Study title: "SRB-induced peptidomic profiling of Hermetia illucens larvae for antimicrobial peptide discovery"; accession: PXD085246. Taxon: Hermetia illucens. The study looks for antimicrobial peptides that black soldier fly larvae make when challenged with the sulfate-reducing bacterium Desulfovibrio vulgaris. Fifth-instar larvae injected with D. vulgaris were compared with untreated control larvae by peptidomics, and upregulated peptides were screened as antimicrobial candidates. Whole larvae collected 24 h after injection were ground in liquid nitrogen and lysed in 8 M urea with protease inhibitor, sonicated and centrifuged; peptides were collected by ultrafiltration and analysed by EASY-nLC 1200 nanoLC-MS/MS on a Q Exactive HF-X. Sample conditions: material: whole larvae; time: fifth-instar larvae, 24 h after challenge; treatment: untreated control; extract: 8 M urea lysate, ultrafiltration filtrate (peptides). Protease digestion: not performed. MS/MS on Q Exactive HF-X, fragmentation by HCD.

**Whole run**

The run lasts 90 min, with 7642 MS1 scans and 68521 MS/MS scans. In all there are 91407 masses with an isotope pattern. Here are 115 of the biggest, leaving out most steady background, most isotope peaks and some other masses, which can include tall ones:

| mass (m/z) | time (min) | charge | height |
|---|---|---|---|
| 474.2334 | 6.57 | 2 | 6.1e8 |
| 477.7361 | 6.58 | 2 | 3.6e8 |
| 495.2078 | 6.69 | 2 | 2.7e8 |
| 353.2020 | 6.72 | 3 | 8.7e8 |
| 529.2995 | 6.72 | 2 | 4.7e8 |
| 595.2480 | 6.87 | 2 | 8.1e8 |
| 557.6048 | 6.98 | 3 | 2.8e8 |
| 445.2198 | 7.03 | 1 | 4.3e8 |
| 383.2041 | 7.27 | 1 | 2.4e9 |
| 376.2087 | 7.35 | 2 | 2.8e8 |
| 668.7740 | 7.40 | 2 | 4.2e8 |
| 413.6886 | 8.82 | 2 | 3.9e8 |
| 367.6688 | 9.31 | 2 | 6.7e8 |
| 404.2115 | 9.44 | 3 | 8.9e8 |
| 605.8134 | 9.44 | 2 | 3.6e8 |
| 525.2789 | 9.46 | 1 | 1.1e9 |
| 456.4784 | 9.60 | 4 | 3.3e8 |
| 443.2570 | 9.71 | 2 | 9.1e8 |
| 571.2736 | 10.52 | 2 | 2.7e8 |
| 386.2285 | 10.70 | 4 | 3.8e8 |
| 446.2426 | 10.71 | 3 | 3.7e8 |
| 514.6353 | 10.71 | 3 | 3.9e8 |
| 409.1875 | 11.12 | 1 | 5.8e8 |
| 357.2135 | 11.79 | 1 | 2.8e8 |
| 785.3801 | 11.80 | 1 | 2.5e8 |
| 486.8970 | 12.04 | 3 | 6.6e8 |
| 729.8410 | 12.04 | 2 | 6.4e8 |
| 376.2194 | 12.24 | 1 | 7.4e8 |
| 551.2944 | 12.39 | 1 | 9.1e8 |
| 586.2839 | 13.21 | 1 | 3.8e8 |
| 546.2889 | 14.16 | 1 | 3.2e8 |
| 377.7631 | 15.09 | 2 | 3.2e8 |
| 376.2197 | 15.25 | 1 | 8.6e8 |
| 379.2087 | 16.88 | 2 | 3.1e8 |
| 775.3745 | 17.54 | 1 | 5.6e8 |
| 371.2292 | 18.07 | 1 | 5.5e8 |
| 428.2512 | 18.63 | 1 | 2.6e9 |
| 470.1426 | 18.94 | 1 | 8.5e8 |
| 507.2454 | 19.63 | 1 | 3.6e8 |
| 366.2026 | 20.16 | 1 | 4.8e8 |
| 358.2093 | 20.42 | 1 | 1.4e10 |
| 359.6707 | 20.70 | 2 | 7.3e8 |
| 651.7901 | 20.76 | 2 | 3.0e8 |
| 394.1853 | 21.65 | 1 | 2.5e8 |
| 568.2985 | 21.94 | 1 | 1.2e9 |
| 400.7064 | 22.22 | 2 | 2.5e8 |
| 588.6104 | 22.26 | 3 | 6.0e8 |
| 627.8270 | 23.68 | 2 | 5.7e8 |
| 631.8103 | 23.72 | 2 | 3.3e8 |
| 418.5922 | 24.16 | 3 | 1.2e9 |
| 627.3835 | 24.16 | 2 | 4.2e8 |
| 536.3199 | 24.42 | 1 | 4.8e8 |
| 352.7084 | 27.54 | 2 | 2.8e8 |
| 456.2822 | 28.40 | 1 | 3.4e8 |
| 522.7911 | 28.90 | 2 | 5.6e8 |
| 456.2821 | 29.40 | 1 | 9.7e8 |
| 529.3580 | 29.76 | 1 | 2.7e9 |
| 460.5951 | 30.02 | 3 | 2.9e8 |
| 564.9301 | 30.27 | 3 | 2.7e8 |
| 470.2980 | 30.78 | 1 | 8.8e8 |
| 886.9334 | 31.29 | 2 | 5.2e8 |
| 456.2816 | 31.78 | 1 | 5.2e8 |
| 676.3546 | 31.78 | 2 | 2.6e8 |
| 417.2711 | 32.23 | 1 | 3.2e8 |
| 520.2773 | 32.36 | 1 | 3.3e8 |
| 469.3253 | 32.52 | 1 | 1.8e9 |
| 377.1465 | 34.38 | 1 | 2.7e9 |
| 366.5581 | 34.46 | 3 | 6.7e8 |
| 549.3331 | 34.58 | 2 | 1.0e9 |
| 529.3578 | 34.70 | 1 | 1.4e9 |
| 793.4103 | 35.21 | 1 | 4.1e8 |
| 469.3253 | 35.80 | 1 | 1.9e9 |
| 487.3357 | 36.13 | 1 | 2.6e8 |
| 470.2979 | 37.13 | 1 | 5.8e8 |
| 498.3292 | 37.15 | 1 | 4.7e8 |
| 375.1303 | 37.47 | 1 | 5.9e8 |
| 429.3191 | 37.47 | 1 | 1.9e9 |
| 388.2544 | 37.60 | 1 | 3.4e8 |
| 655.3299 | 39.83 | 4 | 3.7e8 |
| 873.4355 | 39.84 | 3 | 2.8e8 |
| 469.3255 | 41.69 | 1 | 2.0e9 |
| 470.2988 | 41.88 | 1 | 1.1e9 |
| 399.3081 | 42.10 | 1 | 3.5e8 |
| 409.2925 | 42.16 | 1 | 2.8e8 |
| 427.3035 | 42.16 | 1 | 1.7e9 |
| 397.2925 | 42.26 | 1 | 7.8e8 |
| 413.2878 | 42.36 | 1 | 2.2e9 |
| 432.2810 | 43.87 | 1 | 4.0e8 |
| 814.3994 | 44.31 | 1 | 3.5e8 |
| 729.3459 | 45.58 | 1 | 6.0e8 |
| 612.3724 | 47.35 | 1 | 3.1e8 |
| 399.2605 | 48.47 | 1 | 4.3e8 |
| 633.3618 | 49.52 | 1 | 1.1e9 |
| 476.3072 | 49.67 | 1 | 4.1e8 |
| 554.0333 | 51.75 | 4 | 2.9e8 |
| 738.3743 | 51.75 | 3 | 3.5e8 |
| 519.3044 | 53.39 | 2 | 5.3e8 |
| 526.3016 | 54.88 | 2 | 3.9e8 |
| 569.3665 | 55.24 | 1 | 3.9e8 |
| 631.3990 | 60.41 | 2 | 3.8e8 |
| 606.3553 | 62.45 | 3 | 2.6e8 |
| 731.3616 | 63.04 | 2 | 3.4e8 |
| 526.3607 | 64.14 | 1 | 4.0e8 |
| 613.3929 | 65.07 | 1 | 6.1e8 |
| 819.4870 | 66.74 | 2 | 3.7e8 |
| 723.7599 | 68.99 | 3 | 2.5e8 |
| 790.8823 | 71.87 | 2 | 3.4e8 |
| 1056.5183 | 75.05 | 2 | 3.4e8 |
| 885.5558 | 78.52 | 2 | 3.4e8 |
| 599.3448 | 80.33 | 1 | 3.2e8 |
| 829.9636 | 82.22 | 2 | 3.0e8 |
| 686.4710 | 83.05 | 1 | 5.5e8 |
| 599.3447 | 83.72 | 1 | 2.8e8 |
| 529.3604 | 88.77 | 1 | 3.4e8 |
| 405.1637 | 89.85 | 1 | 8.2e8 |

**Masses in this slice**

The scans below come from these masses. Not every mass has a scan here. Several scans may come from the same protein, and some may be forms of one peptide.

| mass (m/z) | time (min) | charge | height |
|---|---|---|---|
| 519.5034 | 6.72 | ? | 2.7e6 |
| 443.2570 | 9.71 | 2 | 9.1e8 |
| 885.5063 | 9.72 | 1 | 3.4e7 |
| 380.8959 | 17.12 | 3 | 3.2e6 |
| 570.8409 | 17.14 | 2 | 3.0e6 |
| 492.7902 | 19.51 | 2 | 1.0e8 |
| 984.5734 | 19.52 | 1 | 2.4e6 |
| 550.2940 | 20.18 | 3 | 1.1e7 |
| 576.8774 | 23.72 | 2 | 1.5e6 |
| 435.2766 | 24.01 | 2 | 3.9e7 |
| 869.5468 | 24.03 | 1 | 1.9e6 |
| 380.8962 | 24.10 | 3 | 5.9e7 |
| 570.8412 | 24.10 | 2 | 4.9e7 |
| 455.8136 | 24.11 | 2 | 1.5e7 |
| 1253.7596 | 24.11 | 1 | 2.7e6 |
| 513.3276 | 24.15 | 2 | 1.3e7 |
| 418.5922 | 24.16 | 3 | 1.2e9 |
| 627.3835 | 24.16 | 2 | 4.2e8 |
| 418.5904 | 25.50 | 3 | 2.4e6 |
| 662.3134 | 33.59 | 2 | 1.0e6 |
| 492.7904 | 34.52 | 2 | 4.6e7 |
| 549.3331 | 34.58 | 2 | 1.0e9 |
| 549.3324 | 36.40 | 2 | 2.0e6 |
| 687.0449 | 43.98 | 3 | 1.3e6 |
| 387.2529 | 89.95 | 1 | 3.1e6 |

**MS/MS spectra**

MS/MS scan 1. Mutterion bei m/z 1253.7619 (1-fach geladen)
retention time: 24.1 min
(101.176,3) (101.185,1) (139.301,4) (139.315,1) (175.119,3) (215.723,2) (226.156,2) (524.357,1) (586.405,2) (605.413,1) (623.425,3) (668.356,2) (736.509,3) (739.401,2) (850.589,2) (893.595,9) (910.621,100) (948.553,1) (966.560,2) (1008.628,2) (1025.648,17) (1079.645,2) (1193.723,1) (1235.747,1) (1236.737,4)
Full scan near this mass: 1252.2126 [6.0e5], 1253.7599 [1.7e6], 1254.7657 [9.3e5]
Leading candidate: LDDPKVAKVLR (prob. 99%)
Assignments:
y8: 910.621
y9: 1025.648
y8-NH3: 893.595
prec-NH3: 1236.737
y1: 175.119
int PKVAKV: 623.425
b10: 1079.645
int PK: 226.156
b9: 966.560
b6: 668.356
y5: 586.405
b7: 739.401
y9-NH3: 1008.628
int PKVAK: 524.357
prec-H2O: 1235.747
b9-H2O: 948.553

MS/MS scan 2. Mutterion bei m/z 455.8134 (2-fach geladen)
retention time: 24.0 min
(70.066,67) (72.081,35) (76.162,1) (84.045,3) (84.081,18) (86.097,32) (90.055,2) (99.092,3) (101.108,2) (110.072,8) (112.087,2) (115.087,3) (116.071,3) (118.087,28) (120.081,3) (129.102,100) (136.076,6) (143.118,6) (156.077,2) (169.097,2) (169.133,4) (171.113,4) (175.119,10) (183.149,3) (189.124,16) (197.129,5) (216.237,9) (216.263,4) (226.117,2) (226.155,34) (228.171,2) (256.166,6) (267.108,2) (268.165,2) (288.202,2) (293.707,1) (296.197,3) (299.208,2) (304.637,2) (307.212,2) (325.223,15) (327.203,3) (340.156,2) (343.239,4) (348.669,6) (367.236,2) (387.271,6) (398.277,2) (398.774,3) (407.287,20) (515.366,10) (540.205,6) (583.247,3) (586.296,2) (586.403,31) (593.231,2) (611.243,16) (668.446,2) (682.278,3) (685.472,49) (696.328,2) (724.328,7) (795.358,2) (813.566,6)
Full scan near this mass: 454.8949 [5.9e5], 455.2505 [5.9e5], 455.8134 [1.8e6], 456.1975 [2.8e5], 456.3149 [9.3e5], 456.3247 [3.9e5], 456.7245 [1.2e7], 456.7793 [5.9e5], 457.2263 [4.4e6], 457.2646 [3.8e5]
Leading candidate: PKVAKVLR (prob. 99%)
Assignments:
immonium P: 70.066
y6: 685.472
immonium V: 72.081
b2: 226.155
immonium L/I: 86.097
y5: 586.403
y7++: 407.287
immonium K-NH3: 84.081
b3: 325.223
y1: 175.119
y4: 515.366
y7: 813.566
y3: 387.271
int VA-CO: 143.118
y6++: 343.239
int VA: 171.113
y7-NH3++: 398.774
y2: 288.202
y6-NH3: 668.446
b3-H2O: 307.212
int KV: 228.171
int VAKV: 398.277
immonium K: 101.108
immonium R-NH3: 112.087
int KVA: 299.208
y5++: 293.707

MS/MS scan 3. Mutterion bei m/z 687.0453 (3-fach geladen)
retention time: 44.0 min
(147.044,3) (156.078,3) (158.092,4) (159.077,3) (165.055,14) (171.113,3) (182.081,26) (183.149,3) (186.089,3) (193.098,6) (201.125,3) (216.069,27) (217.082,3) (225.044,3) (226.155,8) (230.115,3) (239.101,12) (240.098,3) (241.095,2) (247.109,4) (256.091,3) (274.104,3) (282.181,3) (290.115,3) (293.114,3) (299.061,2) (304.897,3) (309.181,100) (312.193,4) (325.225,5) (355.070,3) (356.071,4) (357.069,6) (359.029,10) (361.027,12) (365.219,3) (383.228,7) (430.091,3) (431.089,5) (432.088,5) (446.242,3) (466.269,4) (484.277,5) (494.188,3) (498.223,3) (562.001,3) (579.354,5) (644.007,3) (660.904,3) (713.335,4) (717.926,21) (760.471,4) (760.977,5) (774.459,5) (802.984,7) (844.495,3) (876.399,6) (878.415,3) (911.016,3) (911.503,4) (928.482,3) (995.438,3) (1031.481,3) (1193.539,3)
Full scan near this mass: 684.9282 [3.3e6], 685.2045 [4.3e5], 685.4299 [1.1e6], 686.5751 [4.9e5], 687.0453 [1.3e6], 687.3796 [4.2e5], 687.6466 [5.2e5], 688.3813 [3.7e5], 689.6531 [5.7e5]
Leading candidate: PKVAKVLRLEADNIGTDGY (prob. 90%)
Assignments:
y1: 182.081
b13++: 717.926
y2: 239.101
b2: 226.155
b15++: 802.984
b3: 325.225
int GTD-H2O: 256.091
b12++: 660.904
int GTD: 274.104
y5-H2O: 494.188
b17++: 911.016
b16-H2O++: 844.495

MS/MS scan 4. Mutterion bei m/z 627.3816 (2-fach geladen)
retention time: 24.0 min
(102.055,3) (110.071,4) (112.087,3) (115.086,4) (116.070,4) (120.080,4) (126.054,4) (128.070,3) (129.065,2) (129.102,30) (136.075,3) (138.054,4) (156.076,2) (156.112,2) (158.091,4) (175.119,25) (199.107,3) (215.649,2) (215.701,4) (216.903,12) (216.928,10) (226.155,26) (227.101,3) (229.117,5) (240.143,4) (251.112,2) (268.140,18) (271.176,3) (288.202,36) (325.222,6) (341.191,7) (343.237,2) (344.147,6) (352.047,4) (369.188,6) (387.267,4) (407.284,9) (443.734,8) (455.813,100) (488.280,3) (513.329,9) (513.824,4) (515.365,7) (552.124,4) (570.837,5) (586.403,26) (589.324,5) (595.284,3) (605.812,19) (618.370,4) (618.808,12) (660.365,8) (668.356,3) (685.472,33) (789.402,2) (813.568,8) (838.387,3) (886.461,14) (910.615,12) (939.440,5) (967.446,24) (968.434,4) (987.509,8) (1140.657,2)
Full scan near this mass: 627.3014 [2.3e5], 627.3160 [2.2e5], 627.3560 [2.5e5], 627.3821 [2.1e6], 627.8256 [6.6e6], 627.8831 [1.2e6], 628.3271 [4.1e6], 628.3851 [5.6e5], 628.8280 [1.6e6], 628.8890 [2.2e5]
The same neutral mass as scan 1, in a different charge state and at about the same time. Shared peaks include that scan's b6, y1, y5 and y8.
Leading candidate: LDDPKVAKVLR (prob. 99%)
Assignments:
y8++: 455.813
y2: 288.202
y6: 685.472
int PK: 226.155
y5: 586.403
y1: 175.119
y8: 910.615
y7++: 407.284
y9++: 513.329
y7: 813.568
y4: 515.365
b3: 344.147
int PKV: 325.222
y10++: 570.837
b2: 229.117
y3: 387.267
y1-NH3: 158.091
prec-H2O++: 618.370
immonium R-NH3: 112.087
y2-NH3: 271.176
b6: 668.356
y10: 1140.657
y6++: 343.237

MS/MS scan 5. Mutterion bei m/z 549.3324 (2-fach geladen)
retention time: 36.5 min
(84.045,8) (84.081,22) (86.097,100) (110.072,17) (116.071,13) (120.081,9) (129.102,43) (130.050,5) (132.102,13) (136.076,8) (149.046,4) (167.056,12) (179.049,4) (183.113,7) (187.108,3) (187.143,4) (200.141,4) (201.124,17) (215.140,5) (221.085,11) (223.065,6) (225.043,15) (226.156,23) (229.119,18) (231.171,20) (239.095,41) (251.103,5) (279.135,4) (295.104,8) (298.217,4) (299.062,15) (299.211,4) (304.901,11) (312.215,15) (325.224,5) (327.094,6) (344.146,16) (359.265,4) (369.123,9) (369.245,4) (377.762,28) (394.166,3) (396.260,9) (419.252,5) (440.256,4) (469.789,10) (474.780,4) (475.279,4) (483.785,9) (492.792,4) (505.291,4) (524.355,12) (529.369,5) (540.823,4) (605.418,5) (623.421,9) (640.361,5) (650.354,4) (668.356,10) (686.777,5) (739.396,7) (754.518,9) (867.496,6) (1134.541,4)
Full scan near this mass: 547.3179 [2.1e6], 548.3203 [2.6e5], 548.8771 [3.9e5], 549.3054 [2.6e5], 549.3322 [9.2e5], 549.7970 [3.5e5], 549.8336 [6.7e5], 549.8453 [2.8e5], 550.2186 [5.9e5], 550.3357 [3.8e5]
Against scan 4, this peptide measures about 156.10 Da lighter. The peaks in common include scan 4's b2, b3 and b6. Moved by the same mass: that scan's y2 to 132.102 (y1 here), y3 to 231.171 (y2 here), y4 to 359.265 (y3 here), y6 to 529.369 (y5 here), y8 to 754.518 (y7 here).
Leading candidate: LDDPKVAKVL (prob. 99%)
Assignments:
immonium L/I: 86.097
y7++: 377.762
int PK: 226.156
immonium K-NH3: 84.081
y2: 231.171
b2: 229.119
a2: 201.124
b3: 344.146
y1: 132.102
int PKVAK: 524.355
b6: 668.356
int PKVAKV: 623.421
y7: 754.518
b9++: 483.785
int PKVA: 396.260
b7: 739.396
b8: 867.496
int PKV: 325.224
y5: 529.369
b9-H2O++ iso1: 475.279
b9-H2O++: 474.780
y3: 359.265
prec-NH3++: 540.823
b6-H2O: 650.354
y7-NH3++: 369.245
y9++: 492.792
int AK: 200.141

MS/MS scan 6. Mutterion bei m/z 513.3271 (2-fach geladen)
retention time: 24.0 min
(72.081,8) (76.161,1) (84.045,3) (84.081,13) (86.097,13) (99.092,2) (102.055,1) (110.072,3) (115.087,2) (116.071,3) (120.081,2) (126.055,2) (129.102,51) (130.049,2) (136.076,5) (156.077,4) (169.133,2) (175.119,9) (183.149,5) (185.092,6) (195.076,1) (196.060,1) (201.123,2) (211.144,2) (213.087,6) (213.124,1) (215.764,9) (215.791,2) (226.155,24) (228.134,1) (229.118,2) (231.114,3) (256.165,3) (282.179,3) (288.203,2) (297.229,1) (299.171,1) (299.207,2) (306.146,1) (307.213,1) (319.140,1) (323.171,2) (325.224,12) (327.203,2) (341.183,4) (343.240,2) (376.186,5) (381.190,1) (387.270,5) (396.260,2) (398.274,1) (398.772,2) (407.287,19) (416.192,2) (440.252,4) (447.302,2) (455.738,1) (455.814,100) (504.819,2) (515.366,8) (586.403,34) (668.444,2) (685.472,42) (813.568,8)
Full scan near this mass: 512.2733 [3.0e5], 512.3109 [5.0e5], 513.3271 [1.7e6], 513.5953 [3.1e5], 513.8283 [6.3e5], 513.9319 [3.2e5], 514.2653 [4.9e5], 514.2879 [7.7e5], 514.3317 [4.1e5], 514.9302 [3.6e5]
Relative to scan 2, this peptide measures about 115.03 Da heavier. Shared peaks include that scan's y2, y3, y4, y5, y6, y6++, y7 and y7++. Moved by the same mass: that scan's b2 to 341.183 (b3 here), b3 to 440.252 (b4 here).
Leading candidate: DPKVAKVLR (prob. 99%)
Assignments:
y8++: 455.814
y6: 685.472
y5: 586.403
int PK: 226.155
y7++: 407.287
immonium L/I: 86.097
immonium K-NH3: 84.081
int PKV: 325.224
y1: 175.119
y7: 813.568
y4: 515.366
immonium V: 72.081
a2: 185.092
b2: 213.087
y3: 387.270
b3: 341.183
b4: 440.252
y7-NH3++: 398.772
y2: 288.203
b3-H2O: 323.171
y6++: 343.240
y8-NH3++: 447.302
int PKVA: 396.260
y6-NH3: 668.444
int KVA: 299.207
prec-NH3++: 504.819
b2-H2O: 195.076
int VAKV: 398.274

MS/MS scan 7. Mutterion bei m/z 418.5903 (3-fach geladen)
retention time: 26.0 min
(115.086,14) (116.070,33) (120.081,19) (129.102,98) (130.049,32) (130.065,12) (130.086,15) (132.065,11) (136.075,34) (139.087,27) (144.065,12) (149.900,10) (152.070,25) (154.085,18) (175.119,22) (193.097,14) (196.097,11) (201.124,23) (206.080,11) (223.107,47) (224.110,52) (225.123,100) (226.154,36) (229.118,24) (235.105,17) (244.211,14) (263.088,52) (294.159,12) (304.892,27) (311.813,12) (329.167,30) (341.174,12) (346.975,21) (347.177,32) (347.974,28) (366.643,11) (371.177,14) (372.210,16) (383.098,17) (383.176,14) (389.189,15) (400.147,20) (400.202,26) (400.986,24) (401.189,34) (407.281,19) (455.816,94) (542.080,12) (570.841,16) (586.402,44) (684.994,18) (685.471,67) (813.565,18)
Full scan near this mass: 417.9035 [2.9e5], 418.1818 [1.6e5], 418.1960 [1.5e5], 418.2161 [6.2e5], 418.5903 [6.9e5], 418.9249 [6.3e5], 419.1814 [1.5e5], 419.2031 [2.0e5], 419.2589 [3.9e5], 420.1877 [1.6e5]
Same neutral mass as scan 4, in a different charge state, but 2 min later. Shared peaks include scan 4's b2, y1, y5, y6, y7, y8++ and y10++.
Leading candidate: LDDPKVAKVLR (prob. 99%)
Assignments:
y8++: 455.816
y6: 685.471
y5: 586.402
b2: 229.118
a2: 201.124
y1: 175.119
y7: 813.565
y10++: 570.841

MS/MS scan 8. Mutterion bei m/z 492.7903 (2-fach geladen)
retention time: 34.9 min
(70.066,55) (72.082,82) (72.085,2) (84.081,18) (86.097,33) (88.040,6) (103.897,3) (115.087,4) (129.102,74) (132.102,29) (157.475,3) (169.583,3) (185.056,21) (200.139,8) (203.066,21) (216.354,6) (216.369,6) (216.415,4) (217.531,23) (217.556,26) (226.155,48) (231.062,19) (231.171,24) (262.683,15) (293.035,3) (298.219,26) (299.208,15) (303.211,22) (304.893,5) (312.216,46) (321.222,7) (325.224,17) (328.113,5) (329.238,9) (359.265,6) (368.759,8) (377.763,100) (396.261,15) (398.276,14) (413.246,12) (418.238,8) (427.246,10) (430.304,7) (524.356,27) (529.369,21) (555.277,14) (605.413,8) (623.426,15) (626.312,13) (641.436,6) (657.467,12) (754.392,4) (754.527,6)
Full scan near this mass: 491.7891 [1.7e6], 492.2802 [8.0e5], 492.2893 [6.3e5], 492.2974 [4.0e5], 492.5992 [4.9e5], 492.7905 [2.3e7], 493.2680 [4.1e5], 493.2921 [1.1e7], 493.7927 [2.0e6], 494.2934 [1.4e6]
Against scan 5, this peptide measures about 113.08 Da lighter. The peaks in common include that scan's y1, y2, y3, y5, y7 and y7++. Shifted by that mass, divided by the ion's charge: scan 5's b3 to 231.062 (b2 here), b6 to 555.277 (b5 here), b7 to 626.312 (b6 here), b9++ to 427.246 (b8++ here).
Leading candidate: DDPKVAKVL (prob. 99%)
Assignments:
y7++: 377.763
immonium V: 72.082
immonium P: 70.066
int PK: 226.155
immonium L/I: 86.097
y1: 132.102
int PKVAK: 524.356
y2: 231.171
a2: 203.066
y5: 529.369
b2: 231.062
immonium K-NH3: 84.081
int PKV: 325.224
int PKVAKV: 623.426
int PKVA: 396.261
int KVA: 299.208
b5: 555.277
int VAKV: 398.276
b6: 626.312
y6: 657.467
b8++: 427.246
y6++: 329.238
int AK: 200.139
b8-H2O++: 418.238
y4: 430.304
a1: 88.040
y7: 754.527
y3: 359.265
b3: 328.113

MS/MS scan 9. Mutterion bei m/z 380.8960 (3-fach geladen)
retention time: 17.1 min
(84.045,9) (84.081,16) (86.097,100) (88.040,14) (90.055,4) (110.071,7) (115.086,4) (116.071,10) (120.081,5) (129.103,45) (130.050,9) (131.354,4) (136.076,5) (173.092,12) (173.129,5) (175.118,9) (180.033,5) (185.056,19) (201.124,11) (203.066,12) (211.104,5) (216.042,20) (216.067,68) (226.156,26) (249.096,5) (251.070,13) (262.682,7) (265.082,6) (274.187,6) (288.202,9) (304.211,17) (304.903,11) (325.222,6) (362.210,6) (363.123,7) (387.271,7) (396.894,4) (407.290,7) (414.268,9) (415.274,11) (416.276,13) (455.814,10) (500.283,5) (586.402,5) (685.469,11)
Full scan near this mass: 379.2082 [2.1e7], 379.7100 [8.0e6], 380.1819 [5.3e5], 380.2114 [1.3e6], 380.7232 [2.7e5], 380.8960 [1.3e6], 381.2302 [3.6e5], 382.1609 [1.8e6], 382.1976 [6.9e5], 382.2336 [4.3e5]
Against scan 4, this peptide measures about 113.08 Da lighter. The peaks in common include scan 4's y1, y2, y3, y5, y6, y7++ and y8++.
Leading candidate: DDPKVAKVLR (prob. 99%)
Assignments:
immonium L/I: 86.097
y8+++: 304.211
immonium K-NH3: 84.081
a1: 88.040
a2: 203.066
y6: 685.469
y8++: 455.814
y2: 288.202
y1: 175.118
y3: 387.271
y7++: 407.290
int PKV: 325.222
y5: 586.402

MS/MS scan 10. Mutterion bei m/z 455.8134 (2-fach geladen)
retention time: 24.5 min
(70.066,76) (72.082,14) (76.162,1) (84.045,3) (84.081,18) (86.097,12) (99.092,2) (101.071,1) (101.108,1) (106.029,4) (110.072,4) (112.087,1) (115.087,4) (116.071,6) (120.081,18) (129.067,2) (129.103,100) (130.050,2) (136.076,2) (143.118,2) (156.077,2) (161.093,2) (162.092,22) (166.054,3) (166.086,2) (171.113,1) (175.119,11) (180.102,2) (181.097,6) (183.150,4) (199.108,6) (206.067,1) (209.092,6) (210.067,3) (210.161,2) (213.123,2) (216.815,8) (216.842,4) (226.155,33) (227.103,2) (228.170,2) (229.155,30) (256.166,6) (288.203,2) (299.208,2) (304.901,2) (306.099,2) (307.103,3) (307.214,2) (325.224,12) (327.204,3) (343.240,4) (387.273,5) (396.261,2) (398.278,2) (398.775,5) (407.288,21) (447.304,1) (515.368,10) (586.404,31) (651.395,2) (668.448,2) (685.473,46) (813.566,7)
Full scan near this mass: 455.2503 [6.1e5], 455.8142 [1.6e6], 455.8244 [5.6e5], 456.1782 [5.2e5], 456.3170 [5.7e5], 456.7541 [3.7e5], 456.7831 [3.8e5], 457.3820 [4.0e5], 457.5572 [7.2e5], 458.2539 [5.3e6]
Same precursor as scan 2. Recurring here: that scan's y2, y3, y4, y5, y6, y6++, y7 and y7++.
Leading candidate: PKVAKVLR (prob. 99%)
Assignments:
immonium P: 70.066
y6: 685.473
b2: 226.155
y5: 586.404
y7++: 407.288
immonium K-NH3: 84.081
immonium V: 72.082
b3: 325.224
immonium L/I: 86.097
y1: 175.119
y4: 515.368
y7: 813.566
y3: 387.273
y7-NH3++: 398.775
y6++: 343.240
b3-H2O: 307.214
y2: 288.203
b4: 396.261
int VAKV: 398.278
int KV: 228.170
int VA-CO: 143.118
int KVA: 299.208
y6-NH3: 668.448
int VA: 171.113
immonium R-NH3: 112.087
prec-NH3++: 447.304
immonium K: 101.108

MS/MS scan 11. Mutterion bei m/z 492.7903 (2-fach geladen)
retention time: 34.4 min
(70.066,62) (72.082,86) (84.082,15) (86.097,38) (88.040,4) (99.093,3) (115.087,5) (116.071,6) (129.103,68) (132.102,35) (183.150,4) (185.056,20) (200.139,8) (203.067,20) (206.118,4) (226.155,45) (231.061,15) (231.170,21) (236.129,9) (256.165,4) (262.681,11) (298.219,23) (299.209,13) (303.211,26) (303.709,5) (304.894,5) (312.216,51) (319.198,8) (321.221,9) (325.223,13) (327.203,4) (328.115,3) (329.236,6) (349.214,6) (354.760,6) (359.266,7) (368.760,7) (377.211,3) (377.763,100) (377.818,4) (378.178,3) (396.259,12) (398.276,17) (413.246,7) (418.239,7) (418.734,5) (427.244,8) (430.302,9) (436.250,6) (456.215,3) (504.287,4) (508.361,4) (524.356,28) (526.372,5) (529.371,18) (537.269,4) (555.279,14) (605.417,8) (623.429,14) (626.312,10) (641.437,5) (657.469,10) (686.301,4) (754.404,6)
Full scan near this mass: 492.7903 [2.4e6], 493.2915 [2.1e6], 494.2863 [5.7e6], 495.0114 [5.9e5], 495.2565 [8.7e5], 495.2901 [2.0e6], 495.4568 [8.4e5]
The same precursor as scan 8. The peaks in common include scan 8's y1, y2, y3, y4, y5, y6, y6++ and y7++.
Leading candidate: DDPKVAKVL (prob. 99%)
Assignments:
y7++: 377.763
immonium V: 72.082
immonium P: 70.066
int PK: 226.155
immonium L/I: 86.097
y1: 132.102
int PKVAK: 524.356
y2: 231.170
a2: 203.067
y5: 529.371
int VAKV: 398.276
immonium K-NH3: 84.082
b2: 231.061
int PKVAKV: 623.429
b5: 555.279
int KVA: 299.209
int PKV: 325.223
int PKVA: 396.259
y6: 657.469
b6: 626.312
y4: 430.302
b8++: 427.244
int AK: 200.139
b8-H2O++: 418.239
y3: 359.266
y6++: 329.236
b7: 754.404
b8-NH3++: 418.734
a1: 88.040
b5-H2O: 537.269
b3: 328.115
b4: 456.215

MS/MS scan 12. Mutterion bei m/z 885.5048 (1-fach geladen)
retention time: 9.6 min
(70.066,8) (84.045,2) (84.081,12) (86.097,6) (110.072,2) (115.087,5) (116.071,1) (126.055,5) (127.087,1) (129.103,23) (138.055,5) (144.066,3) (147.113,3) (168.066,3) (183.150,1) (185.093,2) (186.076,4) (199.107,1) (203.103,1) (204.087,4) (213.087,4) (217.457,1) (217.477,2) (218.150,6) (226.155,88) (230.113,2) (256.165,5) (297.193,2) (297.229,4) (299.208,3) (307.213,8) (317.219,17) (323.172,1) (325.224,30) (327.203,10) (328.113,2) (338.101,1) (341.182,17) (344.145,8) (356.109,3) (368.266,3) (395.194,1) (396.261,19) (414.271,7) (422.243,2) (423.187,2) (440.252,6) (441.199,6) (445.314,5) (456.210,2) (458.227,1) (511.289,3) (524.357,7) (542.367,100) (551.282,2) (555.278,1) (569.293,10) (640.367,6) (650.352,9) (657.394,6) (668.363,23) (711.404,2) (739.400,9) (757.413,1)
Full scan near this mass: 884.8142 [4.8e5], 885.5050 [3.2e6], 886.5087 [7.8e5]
Against scan 5, this peptide measures about 212.15 Da lighter. Shared peaks include that scan's b3, b6 and b7. Shifted by that mass: that scan's y3 to 147.113 (y1 here), y5 to 317.219 (y3 here), y7 to 542.367 (y5 here).
Leading candidate: LDDPKVAK (prob. 99%)
Assignments:
y5: 542.367
int PK: 226.155
int PKV: 325.224
b6: 668.363
y1-H2O: 129.103
int PKVA: 396.261
int DPK: 341.182
y3: 317.219
immonium K-NH3: 84.081
b5: 569.293
b6-H2O: 650.352
b7: 739.400
b3: 344.145
immonium P: 70.066
y6: 657.394
y6-NH3: 640.367
y2: 218.150
int DPKV: 440.252
immonium L/I: 86.097
b4: 441.199
y4: 445.314
int DP: 213.087
y1: 147.113
y3-H2O: 299.208
b5-H2O: 551.282
b4-H2O: 423.187
a7: 711.404
int DDP: 328.113
int DDPK: 456.210
int DP-CO: 185.093

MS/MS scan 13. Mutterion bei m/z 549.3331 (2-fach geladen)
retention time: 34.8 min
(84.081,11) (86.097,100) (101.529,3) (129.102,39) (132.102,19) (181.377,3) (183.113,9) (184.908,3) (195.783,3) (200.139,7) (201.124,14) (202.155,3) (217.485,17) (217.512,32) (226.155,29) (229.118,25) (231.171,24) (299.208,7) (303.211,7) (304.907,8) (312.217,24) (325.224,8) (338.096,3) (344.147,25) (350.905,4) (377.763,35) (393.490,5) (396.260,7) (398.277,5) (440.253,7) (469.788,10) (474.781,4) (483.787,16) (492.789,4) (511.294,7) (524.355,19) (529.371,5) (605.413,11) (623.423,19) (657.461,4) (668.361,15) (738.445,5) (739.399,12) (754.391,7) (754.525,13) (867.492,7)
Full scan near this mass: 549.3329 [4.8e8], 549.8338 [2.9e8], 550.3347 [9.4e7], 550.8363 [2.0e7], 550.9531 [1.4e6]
Same precursor as scan 5, but 2 min earlier. Recurring here: scan 5's b8, b9++, y1, y2, y5, y7, y7++ and y9++.
Leading candidate: LDDPKVAKVL (prob. 99%)
Assignments:
immonium L/I: 86.097
y7++: 377.763
int PK: 226.155
b3: 344.147
b2: 229.118
y2: 231.171
int PKVAK: 524.355
y1: 132.102
int PKVAKV: 623.423
b9++: 483.787
b6: 668.361
a2: 201.124
y7: 754.525
b7: 739.399
immonium K-NH3: 84.081
int PKV: 325.224
int DPKV: 440.253
int PKVA: 396.260
b8: 867.492
int KVA: 299.208
int AK: 200.139
y5: 529.371
int VAKV: 398.277
b9-H2O++: 474.781
y6: 657.461
y9++: 492.789

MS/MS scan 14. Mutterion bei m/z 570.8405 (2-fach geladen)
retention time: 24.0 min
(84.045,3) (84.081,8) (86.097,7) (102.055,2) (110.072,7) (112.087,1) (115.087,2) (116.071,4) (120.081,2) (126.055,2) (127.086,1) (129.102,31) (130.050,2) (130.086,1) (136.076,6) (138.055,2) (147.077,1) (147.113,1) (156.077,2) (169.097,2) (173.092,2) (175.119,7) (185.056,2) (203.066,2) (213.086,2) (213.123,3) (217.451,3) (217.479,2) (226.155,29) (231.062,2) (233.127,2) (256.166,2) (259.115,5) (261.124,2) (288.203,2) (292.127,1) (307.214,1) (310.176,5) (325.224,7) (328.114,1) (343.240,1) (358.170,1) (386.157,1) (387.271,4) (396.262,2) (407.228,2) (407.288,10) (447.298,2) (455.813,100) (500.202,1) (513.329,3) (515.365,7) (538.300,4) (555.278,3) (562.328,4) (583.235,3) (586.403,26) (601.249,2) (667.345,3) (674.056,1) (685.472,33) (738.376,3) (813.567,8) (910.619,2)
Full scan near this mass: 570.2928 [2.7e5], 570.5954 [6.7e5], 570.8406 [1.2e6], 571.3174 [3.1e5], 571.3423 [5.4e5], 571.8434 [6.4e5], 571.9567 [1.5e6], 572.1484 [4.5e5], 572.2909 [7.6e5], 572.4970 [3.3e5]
Same neutral mass as scan 9, in a different charge state, but 7 min later. Shared peaks include scan 9's y1, y2, y3, y5, y6, y7++ and y8++.
Leading candidate: DDPKVAKVLR (prob. 99%)
Assignments:
y8++: 455.813
y6: 685.472
int PK: 226.155
y5: 586.403
y7++: 407.288
immonium K-NH3: 84.081
y7: 813.567
y1: 175.119
int PKV: 325.224
immonium L/I: 86.097
y4: 515.365
prec-NH3++: 562.328
y3: 387.271
y9++: 513.329
b5: 555.278
y8: 910.619
int DP: 213.086
int PKVA: 396.262
y8-NH3++: 447.298
a2: 203.066
y2: 288.203
b2: 231.062
b3: 328.114
y6++: 343.240
immonium R-NH3: 112.087

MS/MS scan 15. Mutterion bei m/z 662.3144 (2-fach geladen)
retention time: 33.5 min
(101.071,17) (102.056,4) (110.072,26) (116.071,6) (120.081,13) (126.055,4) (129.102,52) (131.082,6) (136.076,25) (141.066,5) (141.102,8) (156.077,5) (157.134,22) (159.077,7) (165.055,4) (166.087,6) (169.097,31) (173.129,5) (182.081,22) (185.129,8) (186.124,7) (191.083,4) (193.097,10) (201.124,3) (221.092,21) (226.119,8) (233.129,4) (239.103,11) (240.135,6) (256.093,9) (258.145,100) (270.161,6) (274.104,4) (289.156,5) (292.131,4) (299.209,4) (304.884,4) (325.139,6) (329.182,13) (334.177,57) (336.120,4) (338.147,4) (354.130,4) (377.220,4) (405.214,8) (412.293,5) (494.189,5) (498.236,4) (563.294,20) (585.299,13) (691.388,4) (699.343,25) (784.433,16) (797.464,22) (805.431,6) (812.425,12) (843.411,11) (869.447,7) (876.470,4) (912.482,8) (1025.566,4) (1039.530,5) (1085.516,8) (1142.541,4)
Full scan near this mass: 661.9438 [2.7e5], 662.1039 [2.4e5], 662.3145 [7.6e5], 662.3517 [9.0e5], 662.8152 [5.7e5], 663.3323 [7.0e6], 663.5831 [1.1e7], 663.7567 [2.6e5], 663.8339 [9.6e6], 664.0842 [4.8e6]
Leading candidate: RLEADNIGTDGY (prob. 99%)
Assignments:
b6: 699.343
immonium Y: 136.076
y1: 182.081
y2-H2O: 221.092
a7: 784.433
b5: 585.299
b7: 812.425
y2: 239.103
b10: 1085.516
b8: 869.447
y5-H2O: 494.189
y3: 354.130
immonium E: 102.056
y3-H2O: 336.120
b11: 1142.541

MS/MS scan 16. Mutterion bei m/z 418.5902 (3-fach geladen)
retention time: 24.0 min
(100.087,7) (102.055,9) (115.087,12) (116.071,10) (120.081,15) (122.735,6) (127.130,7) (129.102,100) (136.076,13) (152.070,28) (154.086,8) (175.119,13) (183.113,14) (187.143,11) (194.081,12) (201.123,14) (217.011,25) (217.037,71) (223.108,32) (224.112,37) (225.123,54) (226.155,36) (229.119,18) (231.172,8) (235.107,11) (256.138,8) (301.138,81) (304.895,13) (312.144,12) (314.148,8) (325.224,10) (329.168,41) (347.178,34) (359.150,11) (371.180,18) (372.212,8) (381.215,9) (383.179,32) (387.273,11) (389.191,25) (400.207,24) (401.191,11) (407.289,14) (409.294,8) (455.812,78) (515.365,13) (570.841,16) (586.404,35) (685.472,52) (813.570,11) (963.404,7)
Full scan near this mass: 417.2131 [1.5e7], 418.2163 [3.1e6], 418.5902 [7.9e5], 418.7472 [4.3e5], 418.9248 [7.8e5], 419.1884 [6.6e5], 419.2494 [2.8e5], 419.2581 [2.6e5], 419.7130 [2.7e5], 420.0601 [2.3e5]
Same neutral mass as scan 4, at another charge and at about the same time. Recurring here: scan 4's y3, y4, y5, y6, y7, y7++, y8++ and y10++.
Leading candidate: LDDPKVAKVLR (prob. 99%)
Assignments:
y8++: 455.812
y6: 685.472
y5: 586.404
b2: 229.119
y10++: 570.841
y7++: 407.289
a2: 201.123
y4: 515.365
y1: 175.119
y3: 387.273
y7: 813.570
int PKV: 325.224

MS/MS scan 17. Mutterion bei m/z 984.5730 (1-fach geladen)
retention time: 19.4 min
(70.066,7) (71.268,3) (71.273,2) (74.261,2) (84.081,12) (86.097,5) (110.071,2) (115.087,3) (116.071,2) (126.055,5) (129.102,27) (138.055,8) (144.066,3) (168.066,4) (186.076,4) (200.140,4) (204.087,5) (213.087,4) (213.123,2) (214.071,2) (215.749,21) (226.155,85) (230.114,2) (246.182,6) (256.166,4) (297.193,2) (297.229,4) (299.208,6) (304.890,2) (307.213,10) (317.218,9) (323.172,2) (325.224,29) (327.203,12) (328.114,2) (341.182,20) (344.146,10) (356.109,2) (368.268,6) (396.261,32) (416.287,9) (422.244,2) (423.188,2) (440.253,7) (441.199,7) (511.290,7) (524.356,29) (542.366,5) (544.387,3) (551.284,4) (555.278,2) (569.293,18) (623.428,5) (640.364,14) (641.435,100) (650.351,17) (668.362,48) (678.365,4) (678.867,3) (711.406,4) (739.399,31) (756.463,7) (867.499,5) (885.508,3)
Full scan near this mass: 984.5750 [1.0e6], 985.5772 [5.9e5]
Against scan 12, the neutral mass is about 99.07 Da heavier. Shared peaks include that scan's b3, b4, b5, b6 and b7. Moved by the same mass: that scan's y1 to 246.182 (y2 here), y2 to 317.218 (y3 here), y3 to 416.287 (y4 here), y4 to 544.387 (y5 here), y5 to 641.435 (y6 here).
Leading candidate: LDDPKVAKV (prob. 99%)
Assignments:
y6: 641.435
int PK: 226.155
b6: 668.362
int PKVA: 396.261
b7: 739.399
int PKVAK: 524.356
int PKV: 325.224
int DPK: 341.182
b5: 569.293
b6-H2O: 650.351
a6: 640.364
immonium K-NH3: 84.081
b3: 344.146
y3: 317.218
y4: 416.287
immonium P: 70.066
b4: 441.199
int DPKV: 440.253
y7: 756.463
y3-H2O: 299.208
y2: 246.182
immonium L/I: 86.097
b8: 867.499
a7: 711.406
int DP: 213.087
b5-H2O: 551.284
int AK: 200.140
y5: 544.387
b4-H2O: 423.188
int DDP: 328.114

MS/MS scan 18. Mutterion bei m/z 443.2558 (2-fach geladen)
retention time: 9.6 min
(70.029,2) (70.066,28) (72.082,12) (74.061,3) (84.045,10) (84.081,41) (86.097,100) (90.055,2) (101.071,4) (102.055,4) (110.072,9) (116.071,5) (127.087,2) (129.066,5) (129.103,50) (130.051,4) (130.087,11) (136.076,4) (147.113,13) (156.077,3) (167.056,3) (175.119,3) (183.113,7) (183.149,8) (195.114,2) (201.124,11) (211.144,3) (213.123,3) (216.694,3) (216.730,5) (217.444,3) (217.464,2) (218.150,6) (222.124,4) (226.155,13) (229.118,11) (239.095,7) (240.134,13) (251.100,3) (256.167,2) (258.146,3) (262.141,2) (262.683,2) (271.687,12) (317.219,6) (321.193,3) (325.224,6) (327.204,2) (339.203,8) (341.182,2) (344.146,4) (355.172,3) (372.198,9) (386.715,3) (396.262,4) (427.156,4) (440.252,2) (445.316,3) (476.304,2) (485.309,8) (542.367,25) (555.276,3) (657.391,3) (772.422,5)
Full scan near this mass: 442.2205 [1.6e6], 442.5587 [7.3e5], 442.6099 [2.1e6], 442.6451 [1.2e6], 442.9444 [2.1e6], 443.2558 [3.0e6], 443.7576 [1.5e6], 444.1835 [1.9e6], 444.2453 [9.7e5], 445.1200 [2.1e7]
The same neutral mass as scan 12, at another charge and at about the same time. Shared peaks include that scan's b3, y1, y2, y3, y4, y5 and y6.
Leading candidate: LDDPKVAK (prob. 99%)
Assignments:
immonium L/I: 86.097
y1-H2O: 129.103
immonium K-NH3: 84.081
immonium P: 70.066
y5: 542.367
int PK: 226.155
y1: 147.113
y5++: 271.687
immonium V: 72.082
y1-NH3: 130.087
a2: 201.124
b2: 229.118
y3: 317.219
y2: 218.150
int PKV: 325.224
y7: 772.422
b3: 344.146
int PKVA: 396.262
y7++: 386.715
y6: 657.391
y4: 445.316
int DPK: 341.182
int DPKV: 440.252

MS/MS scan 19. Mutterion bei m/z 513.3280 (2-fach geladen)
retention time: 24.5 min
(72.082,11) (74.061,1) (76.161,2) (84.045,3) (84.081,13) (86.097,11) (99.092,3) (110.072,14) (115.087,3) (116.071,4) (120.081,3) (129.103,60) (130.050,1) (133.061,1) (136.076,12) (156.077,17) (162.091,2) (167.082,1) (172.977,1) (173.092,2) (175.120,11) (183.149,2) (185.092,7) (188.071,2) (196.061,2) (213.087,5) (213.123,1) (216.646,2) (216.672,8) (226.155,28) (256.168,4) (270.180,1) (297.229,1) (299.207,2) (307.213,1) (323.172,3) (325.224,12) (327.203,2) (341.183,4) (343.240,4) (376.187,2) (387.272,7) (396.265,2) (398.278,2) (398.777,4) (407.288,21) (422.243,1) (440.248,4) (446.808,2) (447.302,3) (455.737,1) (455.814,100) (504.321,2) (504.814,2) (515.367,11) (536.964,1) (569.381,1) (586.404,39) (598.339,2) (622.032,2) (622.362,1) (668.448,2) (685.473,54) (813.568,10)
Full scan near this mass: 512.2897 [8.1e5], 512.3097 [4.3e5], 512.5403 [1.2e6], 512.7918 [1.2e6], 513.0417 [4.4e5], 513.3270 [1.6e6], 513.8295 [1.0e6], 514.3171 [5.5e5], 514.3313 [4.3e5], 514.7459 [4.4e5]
Same precursor as scan 6. The peaks in common include scan 6's y3, y4, y5, y6, y6++, y7, y7++ and y8++.
Leading candidate: DPKVAKVLR (prob. 99%)
Assignments:
y8++: 455.814
y6: 685.473
y5: 586.404
int PK: 226.155
y7++: 407.288
immonium K-NH3: 84.081
int PKV: 325.224
immonium L/I: 86.097
immonium V: 72.082
y1: 175.120
y4: 515.367
y7: 813.568
a2: 185.092
y3: 387.272
b2: 213.087
b4: 440.248
y6++: 343.240
b3: 341.183
y7-NH3++: 398.777
b3-H2O: 323.172
y8-NH3++: 447.302
prec-H2O++: 504.321
int KVA: 299.207
y6-NH3: 668.448
prec-NH3++: 504.814
int VAKV: 398.278
int PKVA: 396.265
b4-H2O: 422.243
y5-NH3: 569.381
b6-NH3: 622.362

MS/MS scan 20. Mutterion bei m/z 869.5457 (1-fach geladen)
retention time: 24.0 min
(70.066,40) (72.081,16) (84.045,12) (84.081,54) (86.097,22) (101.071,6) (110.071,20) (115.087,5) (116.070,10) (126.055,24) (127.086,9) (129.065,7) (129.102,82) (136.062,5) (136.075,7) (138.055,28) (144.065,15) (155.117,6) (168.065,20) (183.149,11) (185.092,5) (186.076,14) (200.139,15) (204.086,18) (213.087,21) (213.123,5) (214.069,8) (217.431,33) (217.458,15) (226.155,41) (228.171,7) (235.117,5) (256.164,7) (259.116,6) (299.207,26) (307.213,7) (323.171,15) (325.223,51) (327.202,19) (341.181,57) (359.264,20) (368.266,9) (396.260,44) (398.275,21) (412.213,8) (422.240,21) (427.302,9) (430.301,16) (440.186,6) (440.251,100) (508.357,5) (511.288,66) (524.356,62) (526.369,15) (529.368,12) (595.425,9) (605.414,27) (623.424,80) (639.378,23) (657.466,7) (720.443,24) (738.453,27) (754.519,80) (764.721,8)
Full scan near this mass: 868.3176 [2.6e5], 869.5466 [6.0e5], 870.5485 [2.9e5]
Relative to scan 8, the neutral mass is about 115.03 Da lighter. Shared peaks include scan 8's y3, y4, y5, y6 and y7. Shifted by that mass: scan 8's b3 to 213.087 (b2 here), b5 to 440.251 (b4 here), b6 to 511.288 (b5 here).
Leading candidate: DPKVAKVL (prob. 99%)
Assignments:
b4: 440.251
int PKVAKV: 623.424
y7: 754.519
b5: 511.288
int PKVAK: 524.356
b3: 341.181
immonium K-NH3: 84.081
int PKV: 325.223
int PKVA: 396.260
immonium P: 70.066
b7: 738.453
int KVA: 299.207
b7-H2O: 720.443
b6: 639.378
immonium L/I: 86.097
b4-H2O: 422.240
int VAKV: 398.275
b2: 213.087
y3: 359.264
immonium V: 72.081
y4: 430.301
y5: 529.368
int KVAK: 427.302
y6: 657.466
a2: 185.092

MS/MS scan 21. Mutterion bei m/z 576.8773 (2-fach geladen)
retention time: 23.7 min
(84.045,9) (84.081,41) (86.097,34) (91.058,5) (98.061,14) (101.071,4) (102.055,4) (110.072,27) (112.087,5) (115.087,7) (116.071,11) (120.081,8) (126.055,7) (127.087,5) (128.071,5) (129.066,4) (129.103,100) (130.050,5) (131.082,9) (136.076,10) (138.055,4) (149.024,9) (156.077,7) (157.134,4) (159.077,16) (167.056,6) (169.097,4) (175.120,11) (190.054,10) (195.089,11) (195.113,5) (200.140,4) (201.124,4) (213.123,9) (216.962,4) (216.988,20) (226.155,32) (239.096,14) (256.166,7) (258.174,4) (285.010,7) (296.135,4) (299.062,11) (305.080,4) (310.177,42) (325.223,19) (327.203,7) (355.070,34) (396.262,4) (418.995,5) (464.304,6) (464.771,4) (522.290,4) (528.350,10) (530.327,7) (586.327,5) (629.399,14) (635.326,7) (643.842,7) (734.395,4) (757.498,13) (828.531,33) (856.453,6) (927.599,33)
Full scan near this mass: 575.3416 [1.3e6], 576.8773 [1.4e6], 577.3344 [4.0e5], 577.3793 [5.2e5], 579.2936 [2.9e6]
Against scan 2, this peptide measures about 242.13 Da heavier. The peaks in common include that scan's b2 and b3. Moved by the same mass: scan 2's y2 to 530.327 (y4 here), y3 to 629.399 (y5 here), y4 to 757.498 (y6 here), y5 to 828.531 (y7 here), y6 to 927.599 (y8 here).
Leading candidate: PKVAKVLRLE (prob. 99%)
Assignments:
immonium K-NH3: 84.081
immonium L/I: 86.097
y8: 927.599
y7: 828.531
b2: 226.155
b3: 325.223
y5: 629.399
y6: 757.498
y9++: 528.350
immonium E-H2O: 84.045
y4: 530.327
y8++: 464.304
y1-H2O: 130.050
immonium R-NH3: 112.087
immonium E: 102.055
b4: 396.262

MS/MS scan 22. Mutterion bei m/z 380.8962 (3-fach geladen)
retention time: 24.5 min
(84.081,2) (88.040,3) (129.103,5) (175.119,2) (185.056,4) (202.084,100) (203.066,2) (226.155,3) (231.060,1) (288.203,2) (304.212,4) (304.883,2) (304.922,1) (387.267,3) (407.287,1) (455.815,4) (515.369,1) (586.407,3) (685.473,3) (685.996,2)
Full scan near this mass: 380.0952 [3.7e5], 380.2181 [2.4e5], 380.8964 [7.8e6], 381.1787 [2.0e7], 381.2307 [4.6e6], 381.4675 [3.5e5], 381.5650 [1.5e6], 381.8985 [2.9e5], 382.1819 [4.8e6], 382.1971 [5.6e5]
Same neutral mass as scan 14, in a different charge state. Shared peaks include scan 14's y1, y2, y3, y4, y5, y6, y7++ and y8++.
Leading candidate: DDPKVAKVLR (prob. 99%)
Assignments:
y8+++: 304.212
y8++: 455.815
y3: 387.267
y6: 685.473
y5: 586.407
a1: 88.040
a2: 203.066
y2: 288.203
y1: 175.119
immonium K-NH3: 84.081
y4: 515.369
b2: 231.060
y7++: 407.287

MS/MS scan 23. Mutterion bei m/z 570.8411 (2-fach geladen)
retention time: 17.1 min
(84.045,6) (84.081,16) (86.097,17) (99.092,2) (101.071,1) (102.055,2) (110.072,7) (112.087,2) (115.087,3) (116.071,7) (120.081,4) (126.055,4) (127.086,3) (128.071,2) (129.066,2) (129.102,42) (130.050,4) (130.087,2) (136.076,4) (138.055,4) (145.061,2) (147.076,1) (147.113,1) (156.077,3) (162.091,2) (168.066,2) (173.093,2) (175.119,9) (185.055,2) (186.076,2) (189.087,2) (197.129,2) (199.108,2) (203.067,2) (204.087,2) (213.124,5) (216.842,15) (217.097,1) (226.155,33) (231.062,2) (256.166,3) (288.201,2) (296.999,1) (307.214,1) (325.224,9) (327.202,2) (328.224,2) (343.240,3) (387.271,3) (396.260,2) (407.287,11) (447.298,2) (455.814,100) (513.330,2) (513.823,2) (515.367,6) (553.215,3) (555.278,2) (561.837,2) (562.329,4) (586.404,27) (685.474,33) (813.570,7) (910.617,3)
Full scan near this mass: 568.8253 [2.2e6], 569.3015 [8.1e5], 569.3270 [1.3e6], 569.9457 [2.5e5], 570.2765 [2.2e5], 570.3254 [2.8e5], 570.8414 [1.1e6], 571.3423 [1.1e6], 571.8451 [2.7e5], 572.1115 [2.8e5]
The same neutral mass as scan 22, at another charge, but 7 min earlier. Recurring here: that scan's y1, y2, y3, y4, y5, y6, y7++ and y8++.
Leading candidate: DDPKVAKVLR (prob. 99%)
Assignments:
y8++: 455.814
y6: 685.474
int PK: 226.155
y5: 586.404
immonium L/I: 86.097
immonium K-NH3: 84.081
y7++: 407.287
y1: 175.119
int PKV: 325.224
y7: 813.570
y4: 515.367
prec-NH3++: 562.329
y3: 387.271
y6++: 343.240
y8: 910.617
prec-H2O++: 561.837
a2: 203.067
y2: 288.201
y9++: 513.330
b5: 555.278
b2: 231.062
int PKVA: 396.260
y8-NH3++: 447.298
immonium R-NH3: 112.087

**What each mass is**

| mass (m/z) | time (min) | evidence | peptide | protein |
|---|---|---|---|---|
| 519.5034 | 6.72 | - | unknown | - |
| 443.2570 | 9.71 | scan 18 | LDDPKVAK | Uncharacterized protein (A0A7R8UMF6) |
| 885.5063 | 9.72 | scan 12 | LDDPKVAK | Uncharacterized protein (A0A7R8UMF6) |
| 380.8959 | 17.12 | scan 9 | DDPKVAKVLR | Uncharacterized protein (A0A7R8UMF6) |
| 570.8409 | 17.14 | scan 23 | DDPKVAKVLR | Uncharacterized protein (A0A7R8UMF6) |
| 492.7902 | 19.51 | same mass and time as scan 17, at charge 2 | LDDPKVAKV | Uncharacterized protein (A0A7R8UMF6) |
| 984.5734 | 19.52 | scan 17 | LDDPKVAKV | Uncharacterized protein (A0A7R8UMF6) |
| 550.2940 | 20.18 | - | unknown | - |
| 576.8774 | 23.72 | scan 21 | PKVAKVLRLE | Uncharacterized protein (A0A7R8UMF6) |
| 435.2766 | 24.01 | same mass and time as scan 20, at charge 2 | DPKVAKVL | Uncharacterized protein (A0A7R8UMF6) |
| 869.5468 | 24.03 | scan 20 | DPKVAKVL | Uncharacterized protein (A0A7R8UMF6) |
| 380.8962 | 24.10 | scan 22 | DDPKVAKVLR | Uncharacterized protein (A0A7R8UMF6) |
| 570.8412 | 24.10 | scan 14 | DDPKVAKVLR | Uncharacterized protein (A0A7R8UMF6) |
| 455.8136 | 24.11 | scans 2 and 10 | PKVAKVLR | Uncharacterized protein (A0A7R8UMF6) |
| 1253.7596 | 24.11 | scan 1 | LDDPKVAKVLR | Uncharacterized protein (A0A7R8UMF6) |
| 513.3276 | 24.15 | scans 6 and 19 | DPKVAKVLR | Uncharacterized protein (A0A7R8UMF6) |
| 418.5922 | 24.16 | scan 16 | LDDPKVAKVLR | Uncharacterized protein (A0A7R8UMF6) |
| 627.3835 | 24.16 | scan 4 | LDDPKVAKVLR | Uncharacterized protein (A0A7R8UMF6) |
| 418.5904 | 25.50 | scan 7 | LDDPKVAKVLR | Uncharacterized protein (A0A7R8UMF6) |
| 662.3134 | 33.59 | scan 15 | RLEADNIGTDGY | Uncharacterized protein (A0A7R8UMF6) |
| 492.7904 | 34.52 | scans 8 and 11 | DDPKVAKVL | Uncharacterized protein (A0A7R8UMF6) |
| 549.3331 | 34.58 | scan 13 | LDDPKVAKVL | Uncharacterized protein (A0A7R8UMF6) |
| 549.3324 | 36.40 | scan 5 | LDDPKVAKVL | Uncharacterized protein (A0A7R8UMF6) |
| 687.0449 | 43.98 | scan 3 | PKVAKVLRLEADNIGTDGY | Uncharacterized protein (A0A7R8UMF6) |
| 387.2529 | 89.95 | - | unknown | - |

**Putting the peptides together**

- Scans 1, 2, 3, 4, 5, 6, 7, 8, 9, 10, 11, 12, 13, 14, 15, 16, 17, 18, 19, 20, 21, 22 and 23: 12 peptides of Uncharacterized protein (HERILL_LOCUS6160, A0A7R8UMF6). These scans cover residues 19-40 of its 104 residues.